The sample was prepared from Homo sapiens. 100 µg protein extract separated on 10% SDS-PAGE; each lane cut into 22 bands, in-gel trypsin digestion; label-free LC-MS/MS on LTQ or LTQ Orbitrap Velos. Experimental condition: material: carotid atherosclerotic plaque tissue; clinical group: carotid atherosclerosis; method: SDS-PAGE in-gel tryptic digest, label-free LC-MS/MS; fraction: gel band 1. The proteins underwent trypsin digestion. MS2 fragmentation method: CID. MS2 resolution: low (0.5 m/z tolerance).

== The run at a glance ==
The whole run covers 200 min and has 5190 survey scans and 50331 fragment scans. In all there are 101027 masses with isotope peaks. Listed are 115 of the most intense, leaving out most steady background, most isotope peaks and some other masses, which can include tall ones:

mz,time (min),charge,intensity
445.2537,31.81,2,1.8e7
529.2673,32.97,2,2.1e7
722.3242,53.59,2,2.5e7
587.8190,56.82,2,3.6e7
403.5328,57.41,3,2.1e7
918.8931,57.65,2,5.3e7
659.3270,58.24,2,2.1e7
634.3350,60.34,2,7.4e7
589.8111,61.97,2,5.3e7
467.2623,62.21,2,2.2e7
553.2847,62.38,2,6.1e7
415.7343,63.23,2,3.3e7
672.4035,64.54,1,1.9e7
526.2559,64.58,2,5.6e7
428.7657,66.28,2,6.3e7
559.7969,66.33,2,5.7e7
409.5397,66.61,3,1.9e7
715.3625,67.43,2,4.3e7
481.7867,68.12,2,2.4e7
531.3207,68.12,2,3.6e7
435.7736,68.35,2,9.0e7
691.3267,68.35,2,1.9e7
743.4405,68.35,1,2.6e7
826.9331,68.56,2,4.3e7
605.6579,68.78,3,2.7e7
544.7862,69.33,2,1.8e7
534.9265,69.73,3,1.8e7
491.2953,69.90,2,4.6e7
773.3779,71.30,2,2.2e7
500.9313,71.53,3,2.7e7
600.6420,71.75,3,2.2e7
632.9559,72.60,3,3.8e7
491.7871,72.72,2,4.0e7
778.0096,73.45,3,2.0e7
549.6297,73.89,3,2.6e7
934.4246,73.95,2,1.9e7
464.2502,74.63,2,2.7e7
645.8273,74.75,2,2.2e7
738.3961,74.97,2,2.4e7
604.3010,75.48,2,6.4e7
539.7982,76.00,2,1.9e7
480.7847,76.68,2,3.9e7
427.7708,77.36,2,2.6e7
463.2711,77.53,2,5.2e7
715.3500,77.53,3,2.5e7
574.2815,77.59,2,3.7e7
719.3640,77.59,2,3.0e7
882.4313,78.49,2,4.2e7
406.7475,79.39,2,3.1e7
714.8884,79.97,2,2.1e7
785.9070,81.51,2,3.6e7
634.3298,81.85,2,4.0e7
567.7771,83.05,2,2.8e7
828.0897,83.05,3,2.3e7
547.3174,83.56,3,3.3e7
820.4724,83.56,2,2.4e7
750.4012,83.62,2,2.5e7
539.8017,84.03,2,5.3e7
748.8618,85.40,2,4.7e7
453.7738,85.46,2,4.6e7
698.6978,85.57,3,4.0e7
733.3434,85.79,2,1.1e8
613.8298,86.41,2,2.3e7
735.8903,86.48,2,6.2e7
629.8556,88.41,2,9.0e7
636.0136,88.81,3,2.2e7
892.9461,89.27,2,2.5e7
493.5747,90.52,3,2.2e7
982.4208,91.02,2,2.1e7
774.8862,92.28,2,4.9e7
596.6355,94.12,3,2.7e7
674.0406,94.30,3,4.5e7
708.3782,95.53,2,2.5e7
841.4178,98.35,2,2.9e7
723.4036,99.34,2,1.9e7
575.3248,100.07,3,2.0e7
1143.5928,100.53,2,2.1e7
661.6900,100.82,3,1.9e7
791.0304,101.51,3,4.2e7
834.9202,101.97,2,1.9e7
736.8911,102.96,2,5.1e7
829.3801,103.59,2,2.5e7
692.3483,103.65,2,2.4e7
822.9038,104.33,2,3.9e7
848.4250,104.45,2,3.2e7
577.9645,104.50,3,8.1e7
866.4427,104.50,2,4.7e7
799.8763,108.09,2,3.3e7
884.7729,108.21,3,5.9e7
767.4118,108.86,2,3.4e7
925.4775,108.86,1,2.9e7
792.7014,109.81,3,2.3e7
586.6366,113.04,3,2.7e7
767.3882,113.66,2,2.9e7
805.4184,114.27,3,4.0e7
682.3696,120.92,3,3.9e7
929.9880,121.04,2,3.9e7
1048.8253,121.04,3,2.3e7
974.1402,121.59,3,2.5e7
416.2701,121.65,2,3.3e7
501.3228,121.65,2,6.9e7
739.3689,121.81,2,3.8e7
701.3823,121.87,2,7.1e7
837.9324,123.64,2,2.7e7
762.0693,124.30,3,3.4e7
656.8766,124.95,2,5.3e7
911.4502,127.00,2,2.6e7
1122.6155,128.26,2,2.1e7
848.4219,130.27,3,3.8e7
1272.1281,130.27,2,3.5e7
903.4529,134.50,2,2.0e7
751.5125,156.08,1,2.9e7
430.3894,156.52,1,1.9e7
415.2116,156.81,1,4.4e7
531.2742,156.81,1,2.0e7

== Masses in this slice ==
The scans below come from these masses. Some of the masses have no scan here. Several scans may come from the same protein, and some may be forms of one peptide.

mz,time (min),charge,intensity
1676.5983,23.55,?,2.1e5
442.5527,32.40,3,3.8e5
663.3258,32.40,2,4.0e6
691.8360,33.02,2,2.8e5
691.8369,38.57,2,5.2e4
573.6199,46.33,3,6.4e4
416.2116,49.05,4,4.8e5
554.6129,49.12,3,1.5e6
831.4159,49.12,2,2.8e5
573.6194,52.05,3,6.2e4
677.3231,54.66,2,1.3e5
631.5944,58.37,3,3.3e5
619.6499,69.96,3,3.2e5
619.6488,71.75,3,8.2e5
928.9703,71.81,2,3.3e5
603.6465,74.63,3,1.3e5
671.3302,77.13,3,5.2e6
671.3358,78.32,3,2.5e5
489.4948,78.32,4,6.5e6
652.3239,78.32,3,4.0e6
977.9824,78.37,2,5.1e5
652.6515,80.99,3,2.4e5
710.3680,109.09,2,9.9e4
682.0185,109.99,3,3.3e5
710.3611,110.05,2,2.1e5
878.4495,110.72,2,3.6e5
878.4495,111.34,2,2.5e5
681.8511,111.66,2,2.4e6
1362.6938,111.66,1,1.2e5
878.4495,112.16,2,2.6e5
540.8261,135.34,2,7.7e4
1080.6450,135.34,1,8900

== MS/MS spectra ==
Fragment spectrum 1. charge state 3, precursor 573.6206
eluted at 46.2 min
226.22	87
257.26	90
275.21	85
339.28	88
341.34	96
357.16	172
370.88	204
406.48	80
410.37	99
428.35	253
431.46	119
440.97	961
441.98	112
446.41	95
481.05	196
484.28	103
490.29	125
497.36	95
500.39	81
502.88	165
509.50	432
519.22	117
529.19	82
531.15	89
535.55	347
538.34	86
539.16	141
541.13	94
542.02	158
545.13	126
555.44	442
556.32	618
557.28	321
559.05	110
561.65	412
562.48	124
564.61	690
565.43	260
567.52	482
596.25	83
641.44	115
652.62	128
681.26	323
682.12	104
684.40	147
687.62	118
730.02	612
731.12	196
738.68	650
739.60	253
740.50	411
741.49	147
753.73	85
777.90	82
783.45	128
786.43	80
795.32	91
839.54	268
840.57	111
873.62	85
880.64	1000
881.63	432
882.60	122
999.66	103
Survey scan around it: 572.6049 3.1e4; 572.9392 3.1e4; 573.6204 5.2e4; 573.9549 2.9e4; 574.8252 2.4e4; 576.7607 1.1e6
Fragment assignments:
  555.44 y4
  684.40 y5
  783.45 y6
  880.64 y7
  440.97 y7(2+)
  490.29 y8(2+)
  652.62 y11(2+)
  681.26 y12(2+)
  738.68 y13(2+)
  535.55 y14(3+)
  257.26 b5(2+)
  641.44 b6
  740.50 b7
  370.88 b7(2+)
  839.54 b8
  538.34 y4-NH3
  226.22 b2-H2O
  341.34 b3-H2O
  509.50 b10-H2O(2+)
  741.49 b7 iso1
  840.57 b8 iso1
  881.63 y7 iso1
Plausible peptides: {"DKDGPQVVPVEGH[Carbamidomethyl]ER": 0.40, "DKDGPQVVPVEGHE[Carbamidomethyl]R": 0.30}
Too few site-determining ions to place the modification firmly.
Source protein: Tenascin-X (TNXB, P22105), if the peptide is right

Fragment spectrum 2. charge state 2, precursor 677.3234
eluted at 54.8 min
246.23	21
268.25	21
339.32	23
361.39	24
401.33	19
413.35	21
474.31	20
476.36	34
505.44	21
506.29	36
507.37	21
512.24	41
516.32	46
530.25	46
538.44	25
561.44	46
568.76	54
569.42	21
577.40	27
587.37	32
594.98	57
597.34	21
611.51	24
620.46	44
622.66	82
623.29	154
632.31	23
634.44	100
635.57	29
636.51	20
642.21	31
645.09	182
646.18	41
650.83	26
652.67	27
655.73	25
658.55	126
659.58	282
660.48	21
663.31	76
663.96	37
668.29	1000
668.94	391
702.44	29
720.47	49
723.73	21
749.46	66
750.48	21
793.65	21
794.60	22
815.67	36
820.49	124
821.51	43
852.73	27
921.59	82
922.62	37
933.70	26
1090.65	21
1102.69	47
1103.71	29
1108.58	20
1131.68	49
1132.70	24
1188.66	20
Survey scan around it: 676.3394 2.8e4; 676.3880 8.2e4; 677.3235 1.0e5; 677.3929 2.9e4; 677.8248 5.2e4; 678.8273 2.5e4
Fragment assignments:
  246.23 y2
  476.36 y4
  577.40 y5
  634.44 y6
  820.49 y8
  921.59 y9
  1131.68 y11
  1188.66 y12
  720.47 b7
  1108.58 b11
  516.32 b5-H2O
  587.37 b6-H2O
  702.44 b7-H2O
  1090.65 b11-H2O
  506.29 a5
  668.29 precursor-H2O(2+)
  635.57 y6 iso1
  821.51 y8 iso1
  922.62 y9 iso1
  1132.70 y11 iso1
Plausible peptides: {"[Formyl]-HGPLTADGTTEAR": 0.85}
Source protein: Tenascin-X (TNXB, P22105)

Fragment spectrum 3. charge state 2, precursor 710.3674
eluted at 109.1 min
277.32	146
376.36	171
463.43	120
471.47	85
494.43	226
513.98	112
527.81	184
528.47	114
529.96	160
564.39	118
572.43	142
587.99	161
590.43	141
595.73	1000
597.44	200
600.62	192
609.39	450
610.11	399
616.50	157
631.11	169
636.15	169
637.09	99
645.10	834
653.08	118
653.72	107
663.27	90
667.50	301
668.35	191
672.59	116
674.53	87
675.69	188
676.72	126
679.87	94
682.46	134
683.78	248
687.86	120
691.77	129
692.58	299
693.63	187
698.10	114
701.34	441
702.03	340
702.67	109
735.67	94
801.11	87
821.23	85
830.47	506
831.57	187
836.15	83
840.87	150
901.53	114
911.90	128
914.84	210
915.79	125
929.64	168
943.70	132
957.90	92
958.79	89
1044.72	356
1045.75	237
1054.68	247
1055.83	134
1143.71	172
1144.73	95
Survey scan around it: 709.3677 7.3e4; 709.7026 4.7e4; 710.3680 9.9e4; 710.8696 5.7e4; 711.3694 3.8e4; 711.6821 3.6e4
Fragment assignments:
  463.43 y4
  667.50 y6
  830.47 y7
  943.70 y8
  1143.71 y10
  277.32 b2
  590.43 b5
  376.36 y3 or b3
  572.43 b5-H2O or y10(2+)
  1044.72 y9 or b9
  701.34 precursor-H2O(2+)
  831.57 y7 iso1
  1144.73 y10 iso1
Plausible peptides: {"YLVTLYGFSD[Carbamidomethyl]GK": 0.35}
Source protein: Tenascin-X (TNXB, P22105), if the peptide is right

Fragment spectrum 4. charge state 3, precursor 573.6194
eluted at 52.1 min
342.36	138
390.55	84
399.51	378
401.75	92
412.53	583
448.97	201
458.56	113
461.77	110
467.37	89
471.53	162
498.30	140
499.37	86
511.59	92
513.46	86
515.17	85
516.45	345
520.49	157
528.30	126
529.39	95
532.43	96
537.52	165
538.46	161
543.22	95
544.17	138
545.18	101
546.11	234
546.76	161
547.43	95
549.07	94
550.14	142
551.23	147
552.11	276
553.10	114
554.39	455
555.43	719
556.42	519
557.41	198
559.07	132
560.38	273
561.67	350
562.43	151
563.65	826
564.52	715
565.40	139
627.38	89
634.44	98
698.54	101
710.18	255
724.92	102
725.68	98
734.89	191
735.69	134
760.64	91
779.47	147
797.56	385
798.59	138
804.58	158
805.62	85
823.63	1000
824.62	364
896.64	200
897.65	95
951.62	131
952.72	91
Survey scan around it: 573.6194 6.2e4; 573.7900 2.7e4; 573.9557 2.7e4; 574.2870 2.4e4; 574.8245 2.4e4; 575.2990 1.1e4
Fragment assignments:
  498.30 y4
  627.38 y5
  823.63 y7
  412.53 y7(2+)
  511.59 y9(2+)
  710.18 y13(2+)
  516.45 y14(3+)
  698.54 b6
  797.56 b7
  399.51 b7(2+)
  896.64 b8
  448.97 b8(2+)
  798.59 b7 iso1
  824.62 y7 iso1
  897.65 b8 iso1
Plausible peptides: {"D[Carbamidomethyl]KDGPQVVPVEGHER": 0.20, "[Carbamidomethyl]-DKDGPQVVPVEGHER": 0.05, "DKD[Carbamidomethyl]GPQVVPVEGHER": 0.05}
Too few site-determining ions to place the modification firmly.
Source protein: Tenascin-X (TNXB, P22105), if the peptide is right

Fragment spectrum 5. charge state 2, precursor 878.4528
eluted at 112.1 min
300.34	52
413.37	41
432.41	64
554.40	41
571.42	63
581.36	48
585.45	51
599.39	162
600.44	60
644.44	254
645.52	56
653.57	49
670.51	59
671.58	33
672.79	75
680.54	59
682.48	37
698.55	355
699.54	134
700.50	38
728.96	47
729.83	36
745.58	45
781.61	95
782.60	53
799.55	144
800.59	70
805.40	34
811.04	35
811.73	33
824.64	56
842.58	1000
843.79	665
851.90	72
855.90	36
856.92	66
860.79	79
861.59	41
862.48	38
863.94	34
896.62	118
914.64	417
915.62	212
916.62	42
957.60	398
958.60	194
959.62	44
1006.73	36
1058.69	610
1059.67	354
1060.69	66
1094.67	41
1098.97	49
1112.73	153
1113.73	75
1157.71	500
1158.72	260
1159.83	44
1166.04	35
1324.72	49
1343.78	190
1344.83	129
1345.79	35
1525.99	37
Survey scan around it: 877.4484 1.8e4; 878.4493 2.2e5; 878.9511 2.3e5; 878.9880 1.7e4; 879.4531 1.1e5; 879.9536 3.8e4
Fragment assignments: none made
Plausible peptides: no confident match

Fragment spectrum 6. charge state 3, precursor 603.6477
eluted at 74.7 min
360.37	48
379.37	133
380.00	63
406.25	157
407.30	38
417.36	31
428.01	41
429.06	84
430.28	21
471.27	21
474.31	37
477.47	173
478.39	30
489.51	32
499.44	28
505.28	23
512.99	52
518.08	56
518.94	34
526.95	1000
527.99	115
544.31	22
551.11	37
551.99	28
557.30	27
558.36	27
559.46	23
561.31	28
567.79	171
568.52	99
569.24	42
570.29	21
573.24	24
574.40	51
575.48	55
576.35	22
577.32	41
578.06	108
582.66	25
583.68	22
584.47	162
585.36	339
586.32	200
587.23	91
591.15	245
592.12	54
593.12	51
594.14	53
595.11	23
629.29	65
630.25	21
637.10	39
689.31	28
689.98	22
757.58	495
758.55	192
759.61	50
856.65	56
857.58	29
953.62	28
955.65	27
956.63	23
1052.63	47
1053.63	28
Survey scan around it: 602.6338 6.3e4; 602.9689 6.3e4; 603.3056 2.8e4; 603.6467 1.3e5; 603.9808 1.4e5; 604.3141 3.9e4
Fragment assignments:
  561.31 y5
  757.58 y7
  379.37 y7(2+)
  856.65 y8
  429.06 y8(2+)
  955.65 y9
  591.15 y11(2+)
  629.29 b5
  953.62 b8
  477.47 b8(2+)
  1052.63 b9
  526.95 b9(2+)
  630.25 b5 iso1
  758.55 y7 iso1
  857.58 y8 iso1
  1053.63 b9 iso1
Plausible peptides: {"DRD[Carbamidomethyl]GQPQVVPVEGSLR": 0.15, "D[Carbamidomethyl]RDGQPQVVPVEGSLR": 0.15, "[Carbamidomethyl]-DRDGQPQVVPVEGSLR": 0.10}
Too few site-determining ions to place the modification firmly.
Source protein: Tenascin-X (TNXB, P22105), if the peptide is right

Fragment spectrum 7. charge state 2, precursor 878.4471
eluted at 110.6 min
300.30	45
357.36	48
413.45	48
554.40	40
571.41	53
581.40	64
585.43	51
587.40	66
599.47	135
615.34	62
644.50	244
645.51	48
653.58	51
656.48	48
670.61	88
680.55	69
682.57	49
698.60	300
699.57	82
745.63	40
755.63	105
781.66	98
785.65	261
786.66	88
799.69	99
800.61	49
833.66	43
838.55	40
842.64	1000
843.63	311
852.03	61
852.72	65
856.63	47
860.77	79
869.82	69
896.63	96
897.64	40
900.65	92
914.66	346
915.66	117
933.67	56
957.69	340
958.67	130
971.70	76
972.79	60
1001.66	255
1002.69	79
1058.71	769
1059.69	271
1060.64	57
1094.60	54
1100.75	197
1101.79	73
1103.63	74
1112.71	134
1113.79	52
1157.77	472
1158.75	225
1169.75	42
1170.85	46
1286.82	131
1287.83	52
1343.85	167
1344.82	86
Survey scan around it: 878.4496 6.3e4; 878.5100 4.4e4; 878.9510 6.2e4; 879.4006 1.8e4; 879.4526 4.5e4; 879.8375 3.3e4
Fragment assignments:
  644.50 y5
  745.63 y6
  842.64 y7
  957.69 y8
  1058.71 y9
  1157.77 y10
  1343.85 y11
  300.30 b3
  413.45 b4
  599.47 b5
  698.60 b6
  799.69 b7
  914.66 b8
  1112.71 b10
  357.36 y3-H2O
  581.40 b5-H2O
  680.55 b6-H2O
  781.66 b7-H2O
  896.63 b8-H2O
  571.41 a5
  670.61 a6
  869.82 precursor-H2O(2+)
  645.51 y5 iso1
  699.57 b6 iso1
  800.61 b7 iso1
  843.63 y7 iso1
  915.66 b8 iso1
  958.67 y8 iso1
  1059.69 y9 iso1
  1113.79 b10 iso1
  1158.75 y10 iso1
  1344.82 y11 iso1
Plausible peptides: {"LGELWVTDPTPD[Carbamidomethyl]SLR": 0.70}
Source protein: Tenascin-X (TNXB, P22105), if the peptide is right

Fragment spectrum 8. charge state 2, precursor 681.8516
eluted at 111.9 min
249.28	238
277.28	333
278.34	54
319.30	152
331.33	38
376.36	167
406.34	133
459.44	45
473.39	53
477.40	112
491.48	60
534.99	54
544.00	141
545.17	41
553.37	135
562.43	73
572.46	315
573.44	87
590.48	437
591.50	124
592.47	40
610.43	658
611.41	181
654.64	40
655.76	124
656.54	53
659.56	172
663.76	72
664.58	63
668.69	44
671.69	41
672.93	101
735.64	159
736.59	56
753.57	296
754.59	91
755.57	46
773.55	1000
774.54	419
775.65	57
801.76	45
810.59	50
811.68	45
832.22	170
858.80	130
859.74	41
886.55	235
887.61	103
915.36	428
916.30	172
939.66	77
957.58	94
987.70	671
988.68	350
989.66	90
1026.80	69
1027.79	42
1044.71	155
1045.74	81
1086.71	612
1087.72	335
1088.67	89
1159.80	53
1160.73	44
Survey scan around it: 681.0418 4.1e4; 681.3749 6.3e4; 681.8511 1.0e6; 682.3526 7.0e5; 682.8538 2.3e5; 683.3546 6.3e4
Fragment assignments:
  319.30 y3
  406.34 y4
  553.37 y5
  610.43 y6
  773.55 y7
  886.55 y8
  987.70 y9
  1086.71 y10
  544.00 y10(2+)
  277.28 b2
  376.36 b3
  477.40 b4
  590.48 b5
  753.57 b6
  810.59 b7
  957.58 b8
  1044.71 b9
  1159.80 b10
  459.44 b4-H2O
  572.46 b5-H2O
  735.64 b6-H2O
  939.66 b8-H2O
  1026.80 b9-H2O
  249.28 a2
  562.43 a5
  672.93 precursor-H2O(2+)
  573.44 b5-H2O iso1
  591.50 b5 iso1
  611.41 y6 iso1
  736.59 b6-H2O iso1
  754.59 b6 iso1
  774.54 y7 iso1
  887.61 y8 iso1
  988.68 y9 iso1
  1027.79 b9-H2O iso1
  1045.74 b9 iso1
  1087.72 y10 iso1
  1160.73 b10 iso1
Plausible peptides: {"YLVTLYGFSDGK": 0.99}
Source protein: Tenascin-X (TNXB, P22105)

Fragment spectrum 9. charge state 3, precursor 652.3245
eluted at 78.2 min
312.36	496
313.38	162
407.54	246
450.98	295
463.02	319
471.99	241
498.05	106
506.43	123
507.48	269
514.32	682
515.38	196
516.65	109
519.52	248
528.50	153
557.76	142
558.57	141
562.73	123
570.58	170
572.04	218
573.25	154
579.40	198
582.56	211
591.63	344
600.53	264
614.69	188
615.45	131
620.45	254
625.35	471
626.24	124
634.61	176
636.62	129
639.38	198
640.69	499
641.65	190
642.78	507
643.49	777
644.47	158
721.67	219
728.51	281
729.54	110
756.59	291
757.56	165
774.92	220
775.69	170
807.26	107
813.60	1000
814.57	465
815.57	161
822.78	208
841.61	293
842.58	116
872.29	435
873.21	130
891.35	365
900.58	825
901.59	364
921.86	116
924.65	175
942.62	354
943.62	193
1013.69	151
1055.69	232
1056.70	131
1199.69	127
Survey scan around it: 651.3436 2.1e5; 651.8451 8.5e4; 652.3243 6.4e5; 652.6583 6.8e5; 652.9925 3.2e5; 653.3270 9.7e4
Fragment assignments:
  312.36 y2
  514.32 y4
  643.49 y5
  756.59 y6
  813.60 y7
  407.54 y7(2+)
  900.58 y8
  450.98 y8(2+)
  1013.69 y9
  507.48 y9(2+)
  614.69 y11(2+)
  807.26 y14(2+)
  921.86 y17(2+)
  728.51 b7
  841.61 b8
  942.62 b9
  471.99 b9(2+)
  1055.69 b10
  528.50 b10(2+)
  572.04 b11(2+)
  1199.69 b12
  600.53 b12(2+)
  721.67 b14(2+)
  822.78 b16(2+)
  891.35 b17(2+)
  924.65 b9-H2O
  463.02 b9-H2O(2+)
  519.52 b10-H2O(2+)
  591.63 b12-H2O(2+)
  515.38 y4 iso1
  644.47 y5 iso1
  729.54 b7 iso1
  757.56 y6 iso1
  814.57 y7 iso1
  842.58 b8 iso1
  901.59 y8 iso1
  943.62 b9 iso1
  1056.70 b10 iso1
Plausible peptides: {"IGGDRNDITLSGLESDHR": 0.99}
Source protein: Tenascin-X (TNXB, P22105)

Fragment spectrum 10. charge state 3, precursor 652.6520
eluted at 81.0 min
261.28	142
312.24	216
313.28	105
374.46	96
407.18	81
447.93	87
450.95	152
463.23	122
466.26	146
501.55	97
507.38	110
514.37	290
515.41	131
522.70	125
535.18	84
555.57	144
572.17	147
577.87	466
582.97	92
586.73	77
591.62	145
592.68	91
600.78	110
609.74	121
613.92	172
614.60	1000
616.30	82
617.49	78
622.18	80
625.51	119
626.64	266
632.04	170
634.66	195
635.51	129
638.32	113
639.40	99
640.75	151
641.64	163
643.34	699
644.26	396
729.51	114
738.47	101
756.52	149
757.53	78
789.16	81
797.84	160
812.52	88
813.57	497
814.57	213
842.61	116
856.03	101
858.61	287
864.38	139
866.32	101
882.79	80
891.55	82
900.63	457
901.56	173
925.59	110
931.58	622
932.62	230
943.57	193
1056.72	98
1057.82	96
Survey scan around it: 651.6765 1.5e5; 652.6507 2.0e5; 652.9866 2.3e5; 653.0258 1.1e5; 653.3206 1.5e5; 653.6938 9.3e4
Against scan 9, this peptide measures about 0.98 Da heavier. Recurring here: scan 9's y4, y5, y6, y7, y8, y8(2+), y9(2+) and y11(2+).
Fragment assignments:
  312.24 y2
  514.37 y4
  643.34 y5
  756.52 y6
  813.57 y7
  900.63 y8
  450.95 y8(2+)
  507.38 y9(2+)
  614.60 y11(2+)
  842.61 b8
  943.57 b9
  1056.72 b10
  891.55 b17(2+)
  738.47 y6-H2O
  729.51 b7 or y13(2+)
  515.41 y4 iso1
  757.53 y6 iso1
  814.57 y7 iso1
  901.56 y8 iso1
Plausible peptides: {"IGGDRN[Deamidated]DITLSGLESDHR": 0.70}
Source protein: Tenascin-X (TNXB, P22105), if the peptide is right

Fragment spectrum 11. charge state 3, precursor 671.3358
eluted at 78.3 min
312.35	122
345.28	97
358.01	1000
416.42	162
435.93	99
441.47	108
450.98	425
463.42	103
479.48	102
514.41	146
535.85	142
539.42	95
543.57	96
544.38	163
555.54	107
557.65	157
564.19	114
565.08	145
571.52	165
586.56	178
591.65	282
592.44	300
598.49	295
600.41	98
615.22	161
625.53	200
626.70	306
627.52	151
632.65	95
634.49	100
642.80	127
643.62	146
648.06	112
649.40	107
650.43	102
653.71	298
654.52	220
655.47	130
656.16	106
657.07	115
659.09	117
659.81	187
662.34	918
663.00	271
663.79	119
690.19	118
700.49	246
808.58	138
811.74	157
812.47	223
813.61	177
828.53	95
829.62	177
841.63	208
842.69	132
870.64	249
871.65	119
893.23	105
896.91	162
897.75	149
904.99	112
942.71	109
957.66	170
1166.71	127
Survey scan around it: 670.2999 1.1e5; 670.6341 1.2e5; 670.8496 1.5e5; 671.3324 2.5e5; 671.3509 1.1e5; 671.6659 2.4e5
Fragment assignments:
  312.35 y2
  514.41 y4
  700.49 y5
  870.64 y7
  435.93 y7(2+)
  957.66 y8
  535.85 y9(2+)
  358.01 y9(3+)
  586.56 y10(2+)
  893.23 y15(2+)
  841.63 b8
  942.71 b9
  600.41 b12(2+)
  657.07 b13(2+)
  591.65 b12-H2O(2+)
  842.69 b8 iso1
  871.65 y7 iso1
Plausible peptides: {"IGGDRNDITLSGLE[Carbamidomethyl]SDHR": 0.50, "IGGDRNDITLSGLESD[Carbamidomethyl]HR": 0.25}
Too few site-determining ions to place the modification firmly.
Source protein: Tenascin-X (TNXB, P22105), if the peptide is right

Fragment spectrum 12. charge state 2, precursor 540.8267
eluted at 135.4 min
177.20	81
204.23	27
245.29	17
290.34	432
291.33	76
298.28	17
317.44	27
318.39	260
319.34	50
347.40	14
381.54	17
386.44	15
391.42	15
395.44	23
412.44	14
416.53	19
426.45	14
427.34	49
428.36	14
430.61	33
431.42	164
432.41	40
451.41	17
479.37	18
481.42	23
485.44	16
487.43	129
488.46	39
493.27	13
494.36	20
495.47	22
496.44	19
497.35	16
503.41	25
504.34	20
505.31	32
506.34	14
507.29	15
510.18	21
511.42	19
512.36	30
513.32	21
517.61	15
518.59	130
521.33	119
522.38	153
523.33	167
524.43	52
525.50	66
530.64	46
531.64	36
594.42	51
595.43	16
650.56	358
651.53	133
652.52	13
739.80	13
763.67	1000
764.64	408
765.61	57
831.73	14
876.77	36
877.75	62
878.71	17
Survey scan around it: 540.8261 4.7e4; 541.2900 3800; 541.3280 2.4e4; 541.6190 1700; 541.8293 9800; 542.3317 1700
Fragment assignments:
  204.23 y2
  317.44 y3
  487.43 y5
  650.56 y6
  763.67 y7
  876.77 y8
  318.39 b2
  431.42 b3
  594.42 b4
  651.53 b5
  877.75 b7
  177.20 a1
  290.34 a2
  432.41 b3 iso1
  488.46 y5 iso1
  595.43 b4 iso1
  652.52 b5 iso1
  878.71 b7 iso1
Plausible peptides: {"[Carbamidomethyl]-FLLYGLLGK": 0.90}
Source protein: Tenascin-X (TNXB, P22105)

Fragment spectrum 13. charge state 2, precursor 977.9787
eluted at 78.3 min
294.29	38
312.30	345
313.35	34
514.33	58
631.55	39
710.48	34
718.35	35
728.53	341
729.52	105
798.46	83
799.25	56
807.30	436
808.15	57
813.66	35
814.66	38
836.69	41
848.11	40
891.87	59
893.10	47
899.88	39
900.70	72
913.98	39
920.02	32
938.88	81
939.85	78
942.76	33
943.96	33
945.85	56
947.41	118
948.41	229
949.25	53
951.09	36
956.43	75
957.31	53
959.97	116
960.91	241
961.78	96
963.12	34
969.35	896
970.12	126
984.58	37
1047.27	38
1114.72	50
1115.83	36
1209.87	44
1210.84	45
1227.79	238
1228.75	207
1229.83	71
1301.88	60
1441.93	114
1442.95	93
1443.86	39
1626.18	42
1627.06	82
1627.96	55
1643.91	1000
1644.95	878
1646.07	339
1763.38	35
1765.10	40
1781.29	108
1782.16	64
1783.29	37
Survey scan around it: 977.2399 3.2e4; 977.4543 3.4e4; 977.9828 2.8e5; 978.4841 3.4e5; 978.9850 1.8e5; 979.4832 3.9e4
The same neutral mass as scan 9, in a different charge state and at about the same time. The peaks in common include scan 9's b7, b9, y2, y4, y8 and y14(2+).
Fragment assignments:
  312.30 y2
  514.33 y4
  900.70 y8
  1227.79 y11
  807.30 y14(2+)
  728.53 b7
  942.76 b9
  1441.93 b14
  1643.91 b16
  294.29 y2-H2O
  1209.87 y11-H2O
  1210.84 y11-NH3
  710.48 b7-H2O
  1627.06 b16-NH3
  969.35 precursor-H2O(2+)
  729.52 b7 iso1
  1228.75 y11 iso1
  1442.95 b14 iso1
  1627.96 b16-NH3 iso1
  1644.95 b16 iso1
Plausible peptides: {"IGGDRNDITLSGLESDHR": 0.99}
Source protein: Tenascin-X (TNXB, P22105)

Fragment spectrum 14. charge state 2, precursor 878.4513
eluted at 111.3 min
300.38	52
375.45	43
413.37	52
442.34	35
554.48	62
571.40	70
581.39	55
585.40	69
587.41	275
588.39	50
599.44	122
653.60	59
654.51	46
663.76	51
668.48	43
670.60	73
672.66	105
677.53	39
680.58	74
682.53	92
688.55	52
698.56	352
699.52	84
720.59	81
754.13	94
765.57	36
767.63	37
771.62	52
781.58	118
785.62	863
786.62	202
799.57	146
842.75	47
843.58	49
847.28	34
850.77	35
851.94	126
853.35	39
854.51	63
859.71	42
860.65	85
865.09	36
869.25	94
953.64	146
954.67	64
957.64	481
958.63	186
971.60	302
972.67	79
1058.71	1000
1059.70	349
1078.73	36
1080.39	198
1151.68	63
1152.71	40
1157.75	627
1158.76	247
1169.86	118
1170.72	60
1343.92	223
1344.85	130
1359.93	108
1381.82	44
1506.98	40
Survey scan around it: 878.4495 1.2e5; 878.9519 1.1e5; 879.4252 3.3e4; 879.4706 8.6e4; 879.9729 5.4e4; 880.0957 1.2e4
Fragment assignments:
  375.45 y3
  587.41 y5
  688.55 y6
  785.62 y7
  957.64 y8
  1058.71 y9
  1157.75 y10
  1343.92 y11
  672.66 y11(2+)
  300.38 b3
  413.37 b4
  599.44 b5
  698.56 b6
  799.57 b7
  971.60 b8
  1169.86 b10
  1381.82 b12
  767.63 y7-H2O
  581.39 b5-H2O
  680.58 b6-H2O
  781.58 b7-H2O
  953.64 b8-H2O
  1151.68 b10-H2O
  571.40 a5
  771.62 a7
  588.39 y5 iso1
  699.52 b6 iso1
  786.62 y7 iso1
  954.67 b8-H2O iso1
  958.63 y8 iso1
  972.67 b8 iso1
  1059.70 y9 iso1
  1152.71 b10-H2O iso1
  1158.76 y10 iso1
  1170.72 b10 iso1
  1344.85 y11 iso1
Plausible peptides: {"LGELWVTD[Carbamidomethyl]PTPDSLR": 0.90}
Source protein: Tenascin-X (TNXB, P22105)

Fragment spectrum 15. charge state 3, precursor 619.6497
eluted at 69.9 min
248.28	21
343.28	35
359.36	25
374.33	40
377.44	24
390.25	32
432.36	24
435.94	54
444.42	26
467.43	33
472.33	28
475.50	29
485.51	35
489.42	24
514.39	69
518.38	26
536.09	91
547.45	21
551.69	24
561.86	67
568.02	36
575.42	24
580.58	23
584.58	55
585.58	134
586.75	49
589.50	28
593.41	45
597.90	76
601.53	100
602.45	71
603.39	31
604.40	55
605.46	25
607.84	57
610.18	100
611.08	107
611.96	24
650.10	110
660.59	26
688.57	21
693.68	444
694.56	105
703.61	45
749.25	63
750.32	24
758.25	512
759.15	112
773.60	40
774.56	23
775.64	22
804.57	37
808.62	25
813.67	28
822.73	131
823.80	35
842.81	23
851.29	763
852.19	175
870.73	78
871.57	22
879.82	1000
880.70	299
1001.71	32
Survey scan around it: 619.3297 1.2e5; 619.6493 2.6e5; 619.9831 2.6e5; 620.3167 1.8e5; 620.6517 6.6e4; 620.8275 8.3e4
Fragment assignments:
  536.09 y10(2+)
  585.58 y11(2+)
  650.10 y12(2+)
  693.68 y13(2+)
  758.25 y14(2+)
  822.73 y15(2+)
  851.29 y16(2+)
  879.82 y17(2+)
  472.33 b5
Plausible peptides: {"VGGEESEVTVGGLE[Carbamidomethyl]PGRK": 0.45, "VGGEESEVTVGGLEPGRK[Carbamidomethyl]": 0.05}
Too few site-determining ions to place the modification firmly.
Source protein: Tenascin-X (TNXB, P22105), if the peptide is right

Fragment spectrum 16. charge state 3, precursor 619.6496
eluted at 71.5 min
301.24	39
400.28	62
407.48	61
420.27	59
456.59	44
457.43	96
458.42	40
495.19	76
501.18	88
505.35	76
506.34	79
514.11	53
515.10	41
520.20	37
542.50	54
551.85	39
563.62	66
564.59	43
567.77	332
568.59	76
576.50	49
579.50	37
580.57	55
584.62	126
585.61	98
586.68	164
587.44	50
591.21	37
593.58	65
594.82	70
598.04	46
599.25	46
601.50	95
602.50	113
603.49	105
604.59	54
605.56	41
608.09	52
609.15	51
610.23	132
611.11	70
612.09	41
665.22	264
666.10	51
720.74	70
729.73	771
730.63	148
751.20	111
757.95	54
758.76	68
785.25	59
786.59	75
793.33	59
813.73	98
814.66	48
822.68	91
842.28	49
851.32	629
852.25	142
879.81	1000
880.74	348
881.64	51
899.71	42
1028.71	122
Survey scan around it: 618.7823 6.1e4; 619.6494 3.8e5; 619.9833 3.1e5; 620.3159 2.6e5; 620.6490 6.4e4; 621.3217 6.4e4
Fragment assignments:
  457.43 y4
  586.68 y5
  813.73 y8
  665.22 y13(2+)
  729.73 y14(2+)
  822.68 y15(2+)
  851.32 y16(2+)
  567.77 y16(3+)
  879.81 y17(2+)
  400.28 b4
  458.42 y4 iso1
  814.66 y8 iso1
Plausible peptides: {"VGGE[Carbamidomethyl]ESEVTVGGLEPGRK": 0.45, "VGGEE[Carbamidomethyl]SEVTVGGLEPGRK": 0.15, "[Carbamidomethyl]-VGGEESEVTVGGLEPGRK": 0.10}
Too few site-determining ions to place the modification firmly.
Source protein: Tenascin-X (TNXB, P22105), if the peptide is right

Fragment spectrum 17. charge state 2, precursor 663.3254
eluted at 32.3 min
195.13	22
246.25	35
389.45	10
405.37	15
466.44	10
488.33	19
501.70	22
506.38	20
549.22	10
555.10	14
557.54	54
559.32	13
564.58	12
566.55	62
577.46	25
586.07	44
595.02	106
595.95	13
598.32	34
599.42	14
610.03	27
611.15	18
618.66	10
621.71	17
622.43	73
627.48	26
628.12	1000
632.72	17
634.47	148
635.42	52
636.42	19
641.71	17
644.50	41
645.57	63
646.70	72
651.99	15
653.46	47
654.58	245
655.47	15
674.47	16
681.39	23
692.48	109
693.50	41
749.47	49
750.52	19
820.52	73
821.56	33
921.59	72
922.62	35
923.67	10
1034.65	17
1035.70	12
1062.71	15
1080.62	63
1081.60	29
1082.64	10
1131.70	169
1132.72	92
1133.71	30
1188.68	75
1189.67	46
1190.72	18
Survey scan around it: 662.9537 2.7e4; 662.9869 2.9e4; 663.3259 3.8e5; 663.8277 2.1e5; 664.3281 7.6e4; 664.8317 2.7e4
Against scan 2, the neutral mass is about 28.00 Da lighter. Shared peaks include that scan's y2, y6, y8, y9, y11 and y12. Shifted by that mass: scan 2's b7 to 692.48, b11 to 1080.62.
Fragment assignments:
  246.25 y2
  634.47 y6
  820.52 y8
  921.59 y9
  1131.70 y11
  566.55 y11(2+)
  1188.68 y12
  595.02 y12(2+)
  195.13 b2
  692.48 b7
  1080.62 b11
  654.58 precursor-H2O(2+)
  635.42 y6 iso1
  693.50 b7 iso1
  821.56 y8 iso1
  922.62 y9 iso1
  1081.60 b11 iso1
  1132.72 y11 iso1
  1189.67 y12 iso1
Plausible peptides: {"HGPLTADGTTEAR": 0.99}
Source protein: Tenascin-X (TNXB, P22105)

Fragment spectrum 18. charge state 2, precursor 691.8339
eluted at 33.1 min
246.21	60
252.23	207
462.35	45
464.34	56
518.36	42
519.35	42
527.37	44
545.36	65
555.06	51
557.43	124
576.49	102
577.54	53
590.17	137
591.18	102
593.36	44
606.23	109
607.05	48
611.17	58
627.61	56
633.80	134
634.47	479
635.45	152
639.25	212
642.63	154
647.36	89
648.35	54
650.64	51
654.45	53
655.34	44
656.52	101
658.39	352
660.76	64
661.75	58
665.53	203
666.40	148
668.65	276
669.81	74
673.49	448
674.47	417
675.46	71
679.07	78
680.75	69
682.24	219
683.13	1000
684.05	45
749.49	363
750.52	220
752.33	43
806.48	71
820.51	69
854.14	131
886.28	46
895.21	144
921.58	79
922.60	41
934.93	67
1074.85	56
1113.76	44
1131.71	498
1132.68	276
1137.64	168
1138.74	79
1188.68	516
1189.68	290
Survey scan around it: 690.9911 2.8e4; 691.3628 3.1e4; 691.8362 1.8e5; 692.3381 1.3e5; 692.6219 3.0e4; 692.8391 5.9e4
Compared with scan 17, the neutral mass is about 57.02 Da heavier. Shared peaks include scan 17's y2, y6, y8, y9, y11 and y12. Moved by the same mass: scan 17's b2 to 252.23, b11 to 1137.64.
Fragment assignments:
  246.21 y2
  634.47 y6
  749.49 y7
  820.51 y8
  921.58 y9
  1131.71 y11
  1188.68 y12
  252.23 b2
  462.35 b4
  806.48 b8
  1137.64 b11
  1113.76 y11-H2O
  557.43 y11-H2O(2+)
  545.36 b5-H2O
  683.13 precursor-H2O(2+)
  635.45 y6 iso1
  750.52 y7 iso1
  922.60 y9 iso1
  1132.68 y11 iso1
  1138.74 b11 iso1
  1189.68 y12 iso1
Plausible peptides: {"H[Carbamidomethyl]GPLTADGTTEAR": 0.65, "[Carbamidomethyl]-HGPLTADGTTEAR": 0.25}
Too few site-determining ions to place the modification firmly.
Source protein: Tenascin-X (TNXB, P22105)

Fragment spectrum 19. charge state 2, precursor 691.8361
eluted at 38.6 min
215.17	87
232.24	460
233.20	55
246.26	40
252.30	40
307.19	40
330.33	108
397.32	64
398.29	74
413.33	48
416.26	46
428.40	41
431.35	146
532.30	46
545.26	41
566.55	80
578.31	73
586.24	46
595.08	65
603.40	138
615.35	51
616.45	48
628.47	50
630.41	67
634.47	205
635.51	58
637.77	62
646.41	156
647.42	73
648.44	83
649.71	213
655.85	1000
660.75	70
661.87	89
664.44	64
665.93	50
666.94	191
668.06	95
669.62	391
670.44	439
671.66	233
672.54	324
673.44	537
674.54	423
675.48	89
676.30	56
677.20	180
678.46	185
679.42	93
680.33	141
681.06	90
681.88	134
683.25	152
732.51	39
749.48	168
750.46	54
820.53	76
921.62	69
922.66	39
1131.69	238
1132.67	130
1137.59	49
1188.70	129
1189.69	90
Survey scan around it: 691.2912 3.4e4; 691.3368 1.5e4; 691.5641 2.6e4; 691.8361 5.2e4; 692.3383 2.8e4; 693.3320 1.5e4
Fragment assignments:
  246.26 y2
  820.53 y8
  921.62 y9
  1131.69 y11
  566.55 y11(2+)
  1188.70 y12
  595.08 y12(2+)
  252.30 b2
  1137.59 b11
  545.26 b5-H2O
  634.47 y6 or b6
  749.48 y7 or b7
  683.25 precursor-H2O(2+)
  922.66 y9 iso1
  1132.67 y11 iso1
  1189.69 y12 iso1
Plausible peptides: {"H[Carbamidomethyl]GPLTADGTTEAR": 0.25, "[Carbamidomethyl]-HGPLTADGTTEAR": 0.10}
Too few site-determining ions to place the modification firmly.
Source protein: Tenascin-X (TNXB, P22105), if the peptide is right

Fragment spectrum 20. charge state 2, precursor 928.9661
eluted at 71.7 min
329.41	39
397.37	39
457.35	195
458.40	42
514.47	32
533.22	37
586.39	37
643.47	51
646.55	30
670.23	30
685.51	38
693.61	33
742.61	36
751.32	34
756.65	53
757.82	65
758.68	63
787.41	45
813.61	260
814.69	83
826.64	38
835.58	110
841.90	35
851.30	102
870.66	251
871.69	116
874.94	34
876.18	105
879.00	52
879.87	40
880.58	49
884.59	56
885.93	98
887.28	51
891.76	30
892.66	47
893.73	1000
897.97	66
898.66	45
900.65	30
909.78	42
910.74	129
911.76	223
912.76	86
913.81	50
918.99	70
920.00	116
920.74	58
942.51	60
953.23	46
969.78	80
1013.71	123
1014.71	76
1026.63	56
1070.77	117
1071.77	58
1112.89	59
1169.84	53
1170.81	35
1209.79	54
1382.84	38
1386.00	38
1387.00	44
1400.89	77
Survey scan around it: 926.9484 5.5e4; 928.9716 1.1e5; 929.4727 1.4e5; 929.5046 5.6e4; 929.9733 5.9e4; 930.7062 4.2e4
Fragment assignments:
  457.35 y4
  643.47 y5
  756.65 y6
  813.61 y7
  870.66 y8
  1070.77 y10
  1169.84 y11
  1386.00 y13
  693.61 y13(2+)
  851.30 y16(2+)
  787.41 b8
  1400.89 b14
  1026.63 b11-H2O
  1382.84 b14-H2O
  920.00 precursor-H2O(2+)
  458.40 y4 iso1
  814.69 y7 iso1
  871.69 y8 iso1
  1071.77 y10 iso1
  1170.81 y11 iso1
Plausible peptides: {"VGGEESEVTVGGLE[Carbamidomethyl]PGRK": 0.55, "VGGEESE[Carbamidomethyl]VTVGGLEPGRK": 0.10}
Too few site-determining ions to place the modification firmly.
Source protein: Tenascin-X (TNXB, P22105), if the peptide is right

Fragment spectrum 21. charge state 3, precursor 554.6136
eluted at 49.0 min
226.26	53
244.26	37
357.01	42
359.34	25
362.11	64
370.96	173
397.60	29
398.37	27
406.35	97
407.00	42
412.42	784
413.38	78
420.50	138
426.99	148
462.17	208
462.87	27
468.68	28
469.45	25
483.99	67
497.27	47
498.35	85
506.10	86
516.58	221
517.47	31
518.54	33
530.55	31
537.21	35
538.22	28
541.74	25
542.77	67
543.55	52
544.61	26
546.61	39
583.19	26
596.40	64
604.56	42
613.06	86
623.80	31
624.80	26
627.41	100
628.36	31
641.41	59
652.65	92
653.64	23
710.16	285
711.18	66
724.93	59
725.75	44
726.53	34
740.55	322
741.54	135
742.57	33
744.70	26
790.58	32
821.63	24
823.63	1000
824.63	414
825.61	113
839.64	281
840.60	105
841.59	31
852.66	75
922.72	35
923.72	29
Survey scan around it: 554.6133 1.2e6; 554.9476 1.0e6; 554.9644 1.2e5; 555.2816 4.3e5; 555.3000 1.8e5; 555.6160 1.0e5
Fragment assignments:
  498.35 y4
  627.41 y5
  823.63 y7
  412.42 y7(2+)
  922.72 y8
  462.17 y8(2+)
  652.65 y12(2+)
  710.16 y13(2+)
  516.58 y14(3+)
  244.26 b2
  359.34 b3
  641.41 b6
  740.55 b7
  370.96 b7(2+)
  839.64 b8
  420.50 b8(2+)
  518.54 b10(2+)
  744.70 b14(2+)
  226.26 b2-H2O
  628.36 y5 iso1
  741.54 b7 iso1
  824.63 y7 iso1
  840.60 b8 iso1
Plausible peptides: {"DKDGPQVVPVEGHER": 0.99}
Source protein: Tenascin-X (TNXB, P22105)

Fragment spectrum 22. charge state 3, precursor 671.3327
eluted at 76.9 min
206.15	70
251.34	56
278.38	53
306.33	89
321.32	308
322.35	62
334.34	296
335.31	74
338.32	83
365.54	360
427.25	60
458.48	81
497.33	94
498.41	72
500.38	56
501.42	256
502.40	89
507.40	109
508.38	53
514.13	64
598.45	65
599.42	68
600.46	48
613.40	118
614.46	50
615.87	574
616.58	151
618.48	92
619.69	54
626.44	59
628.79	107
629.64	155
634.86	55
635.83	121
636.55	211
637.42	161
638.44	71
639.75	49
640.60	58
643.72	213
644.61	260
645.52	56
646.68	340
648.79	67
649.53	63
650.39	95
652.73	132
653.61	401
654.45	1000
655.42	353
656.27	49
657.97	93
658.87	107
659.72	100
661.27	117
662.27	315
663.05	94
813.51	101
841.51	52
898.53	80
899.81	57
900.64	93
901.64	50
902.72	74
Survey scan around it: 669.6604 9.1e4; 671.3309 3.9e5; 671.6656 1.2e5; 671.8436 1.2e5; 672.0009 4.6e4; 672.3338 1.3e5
Fragment assignments:
  427.25 y3
  813.51 y7
  900.64 y8
  507.40 y9(2+)
  613.40 b6
  898.53 b8
  500.38 b9(2+)
  628.79 b12(2+)
  497.33 y4-NH3
  626.44 y5-NH3
  901.64 y8 iso1
Plausible peptides: {"IGGDRND[Carbamidomethyl]ITLSGLESDHR": 0.30, "IGGD[Carbamidomethyl]RNDITLSGLESDHR": 0.20, "[Carbamidomethyl]-IGGDRNDITLSGLESDHR": 0.10}
Too few site-determining ions to place the modification firmly.
Source protein: Tenascin-X (TNXB, P22105), if the peptide is right

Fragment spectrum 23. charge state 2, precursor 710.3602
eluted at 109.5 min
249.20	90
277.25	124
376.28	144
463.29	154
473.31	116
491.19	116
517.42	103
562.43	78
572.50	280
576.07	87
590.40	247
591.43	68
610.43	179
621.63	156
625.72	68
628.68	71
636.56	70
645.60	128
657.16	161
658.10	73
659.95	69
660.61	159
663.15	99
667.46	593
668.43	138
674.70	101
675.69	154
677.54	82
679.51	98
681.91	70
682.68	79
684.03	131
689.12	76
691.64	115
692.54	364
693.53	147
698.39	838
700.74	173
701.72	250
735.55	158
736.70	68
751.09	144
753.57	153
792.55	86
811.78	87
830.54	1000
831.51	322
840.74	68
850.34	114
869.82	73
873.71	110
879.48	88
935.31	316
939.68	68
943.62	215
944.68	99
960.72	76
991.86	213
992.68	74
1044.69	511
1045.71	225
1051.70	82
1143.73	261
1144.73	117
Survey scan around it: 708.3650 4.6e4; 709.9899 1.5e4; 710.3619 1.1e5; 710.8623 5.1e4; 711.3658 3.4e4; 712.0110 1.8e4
Relative to scan 8, the neutral mass is about 57.02 Da heavier. The peaks in common include that scan's b2, b5 and b6. Moved by the same mass: scan 8's y4 to 463.29, y5 to 610.43, y6 to 667.46, y7 to 830.54, y8 to 943.62.
Fragment assignments:
  463.29 y4
  610.43 y5
  667.46 y6
  830.54 y7
  943.62 y8
  1044.69 y9
  1143.73 y10
  277.25 b2
  590.40 b5
  753.57 b6
  572.50 b5-H2O
  735.55 b6-H2O
  792.55 b7-H2O
  939.68 b8-H2O
  562.43 a5
  376.28 y3 or b3
  701.72 precursor-H2O(2+)
  591.43 b5 iso1
  668.43 y6 iso1
  736.70 b6-H2O iso1
  831.51 y7 iso1
  944.68 y8 iso1
  1045.71 y9 iso1
  1144.73 y10 iso1
Plausible peptides: {"YLVTLYGFSD[Carbamidomethyl]GK": 0.70}
Source protein: Tenascin-X (TNXB, P22105), if the peptide is right

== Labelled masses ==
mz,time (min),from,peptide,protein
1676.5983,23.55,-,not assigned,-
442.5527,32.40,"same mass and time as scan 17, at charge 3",HGPLTADGTTEAR,TNXB
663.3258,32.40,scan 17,HGPLTADGTTEAR,TNXB
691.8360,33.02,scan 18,H[Carbamidomethyl]GPLTADGTTEAR (site uncertain),TNXB
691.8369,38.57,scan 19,H[Carbamidomethyl]GPLTADGTTEAR (only a guess),"TNXB, if the peptide is right"
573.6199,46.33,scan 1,DKDGPQVVPVEGH[Carbamidomethyl]ER (only a guess),"TNXB, if the peptide is right"
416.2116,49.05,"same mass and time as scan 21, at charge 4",DKDGPQVVPVEGHER,TNXB
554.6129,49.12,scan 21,DKDGPQVVPVEGHER,TNXB
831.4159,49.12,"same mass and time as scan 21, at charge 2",DKDGPQVVPVEGHER,TNXB
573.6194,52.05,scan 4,D[Carbamidomethyl]KDGPQVVPVEGHER (only a guess),"TNXB, if the peptide is right"
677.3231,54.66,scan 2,[Formyl]-HGPLTADGTTEAR,TNXB
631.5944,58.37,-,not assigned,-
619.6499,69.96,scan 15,VGGEESEVTVGGLE[Carbamidomethyl]PGRK (only a guess),"TNXB, if the peptide is right"
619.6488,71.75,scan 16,VGGE[Carbamidomethyl]ESEVTVGGLEPGRK (only a guess),"TNXB, if the peptide is right"
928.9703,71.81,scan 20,VGGEESEVTVGGLE[Carbamidomethyl]PGRK (uncertain),"TNXB, if the peptide is right"
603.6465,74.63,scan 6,DRD[Carbamidomethyl]GQPQVVPVEGSLR (only a guess),"TNXB, if the peptide is right"
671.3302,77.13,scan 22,IGGDRND[Carbamidomethyl]ITLSGLESDHR (only a guess),"TNXB, if the peptide is right"
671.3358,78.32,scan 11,IGGDRNDITLSGLE[Carbamidomethyl]SDHR (only a guess),"TNXB, if the peptide is right"
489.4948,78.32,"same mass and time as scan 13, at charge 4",IGGDRNDITLSGLESDHR,TNXB
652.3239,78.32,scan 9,IGGDRNDITLSGLESDHR,TNXB
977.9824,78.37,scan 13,IGGDRNDITLSGLESDHR,TNXB
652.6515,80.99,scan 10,IGGDRN[Deamidated]DITLSGLESDHR (uncertain),"TNXB, if the peptide is right"
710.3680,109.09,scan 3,YLVTLYGFSD[Carbamidomethyl]GK (only a guess),"TNXB, if the peptide is right"
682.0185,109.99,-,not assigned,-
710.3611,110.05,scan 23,YLVTLYGFSD[Carbamidomethyl]GK (uncertain),"TNXB, if the peptide is right"
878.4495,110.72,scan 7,LGELWVTDPTPD[Carbamidomethyl]SLR (uncertain),"TNXB, if the peptide is right"
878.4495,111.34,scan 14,LGELWVTD[Carbamidomethyl]PTPDSLR,TNXB
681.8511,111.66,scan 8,YLVTLYGFSDGK,TNXB
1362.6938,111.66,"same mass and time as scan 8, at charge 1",YLVTLYGFSDGK,TNXB
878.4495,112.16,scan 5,not assigned,-
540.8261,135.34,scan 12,[Carbamidomethyl]-FLLYGLLGK,TNXB
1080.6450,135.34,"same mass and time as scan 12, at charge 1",[Carbamidomethyl]-FLLYGLLGK,TNXB

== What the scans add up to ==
- Scans 2, 8, 9, 12, 13, 14, 17, 18 and 21: 6 peptides of Tenascin-X (TNXB, P22105). These scans cover residues 1677-1691, 1710-1724, 1739-1747, 1750-1762 and 1927-1956 of its 4244 residues. Scans 1, 3, 4, 6, 7, 10, 11, 15, 16, 19, 20, 22 and 23 may belong here too.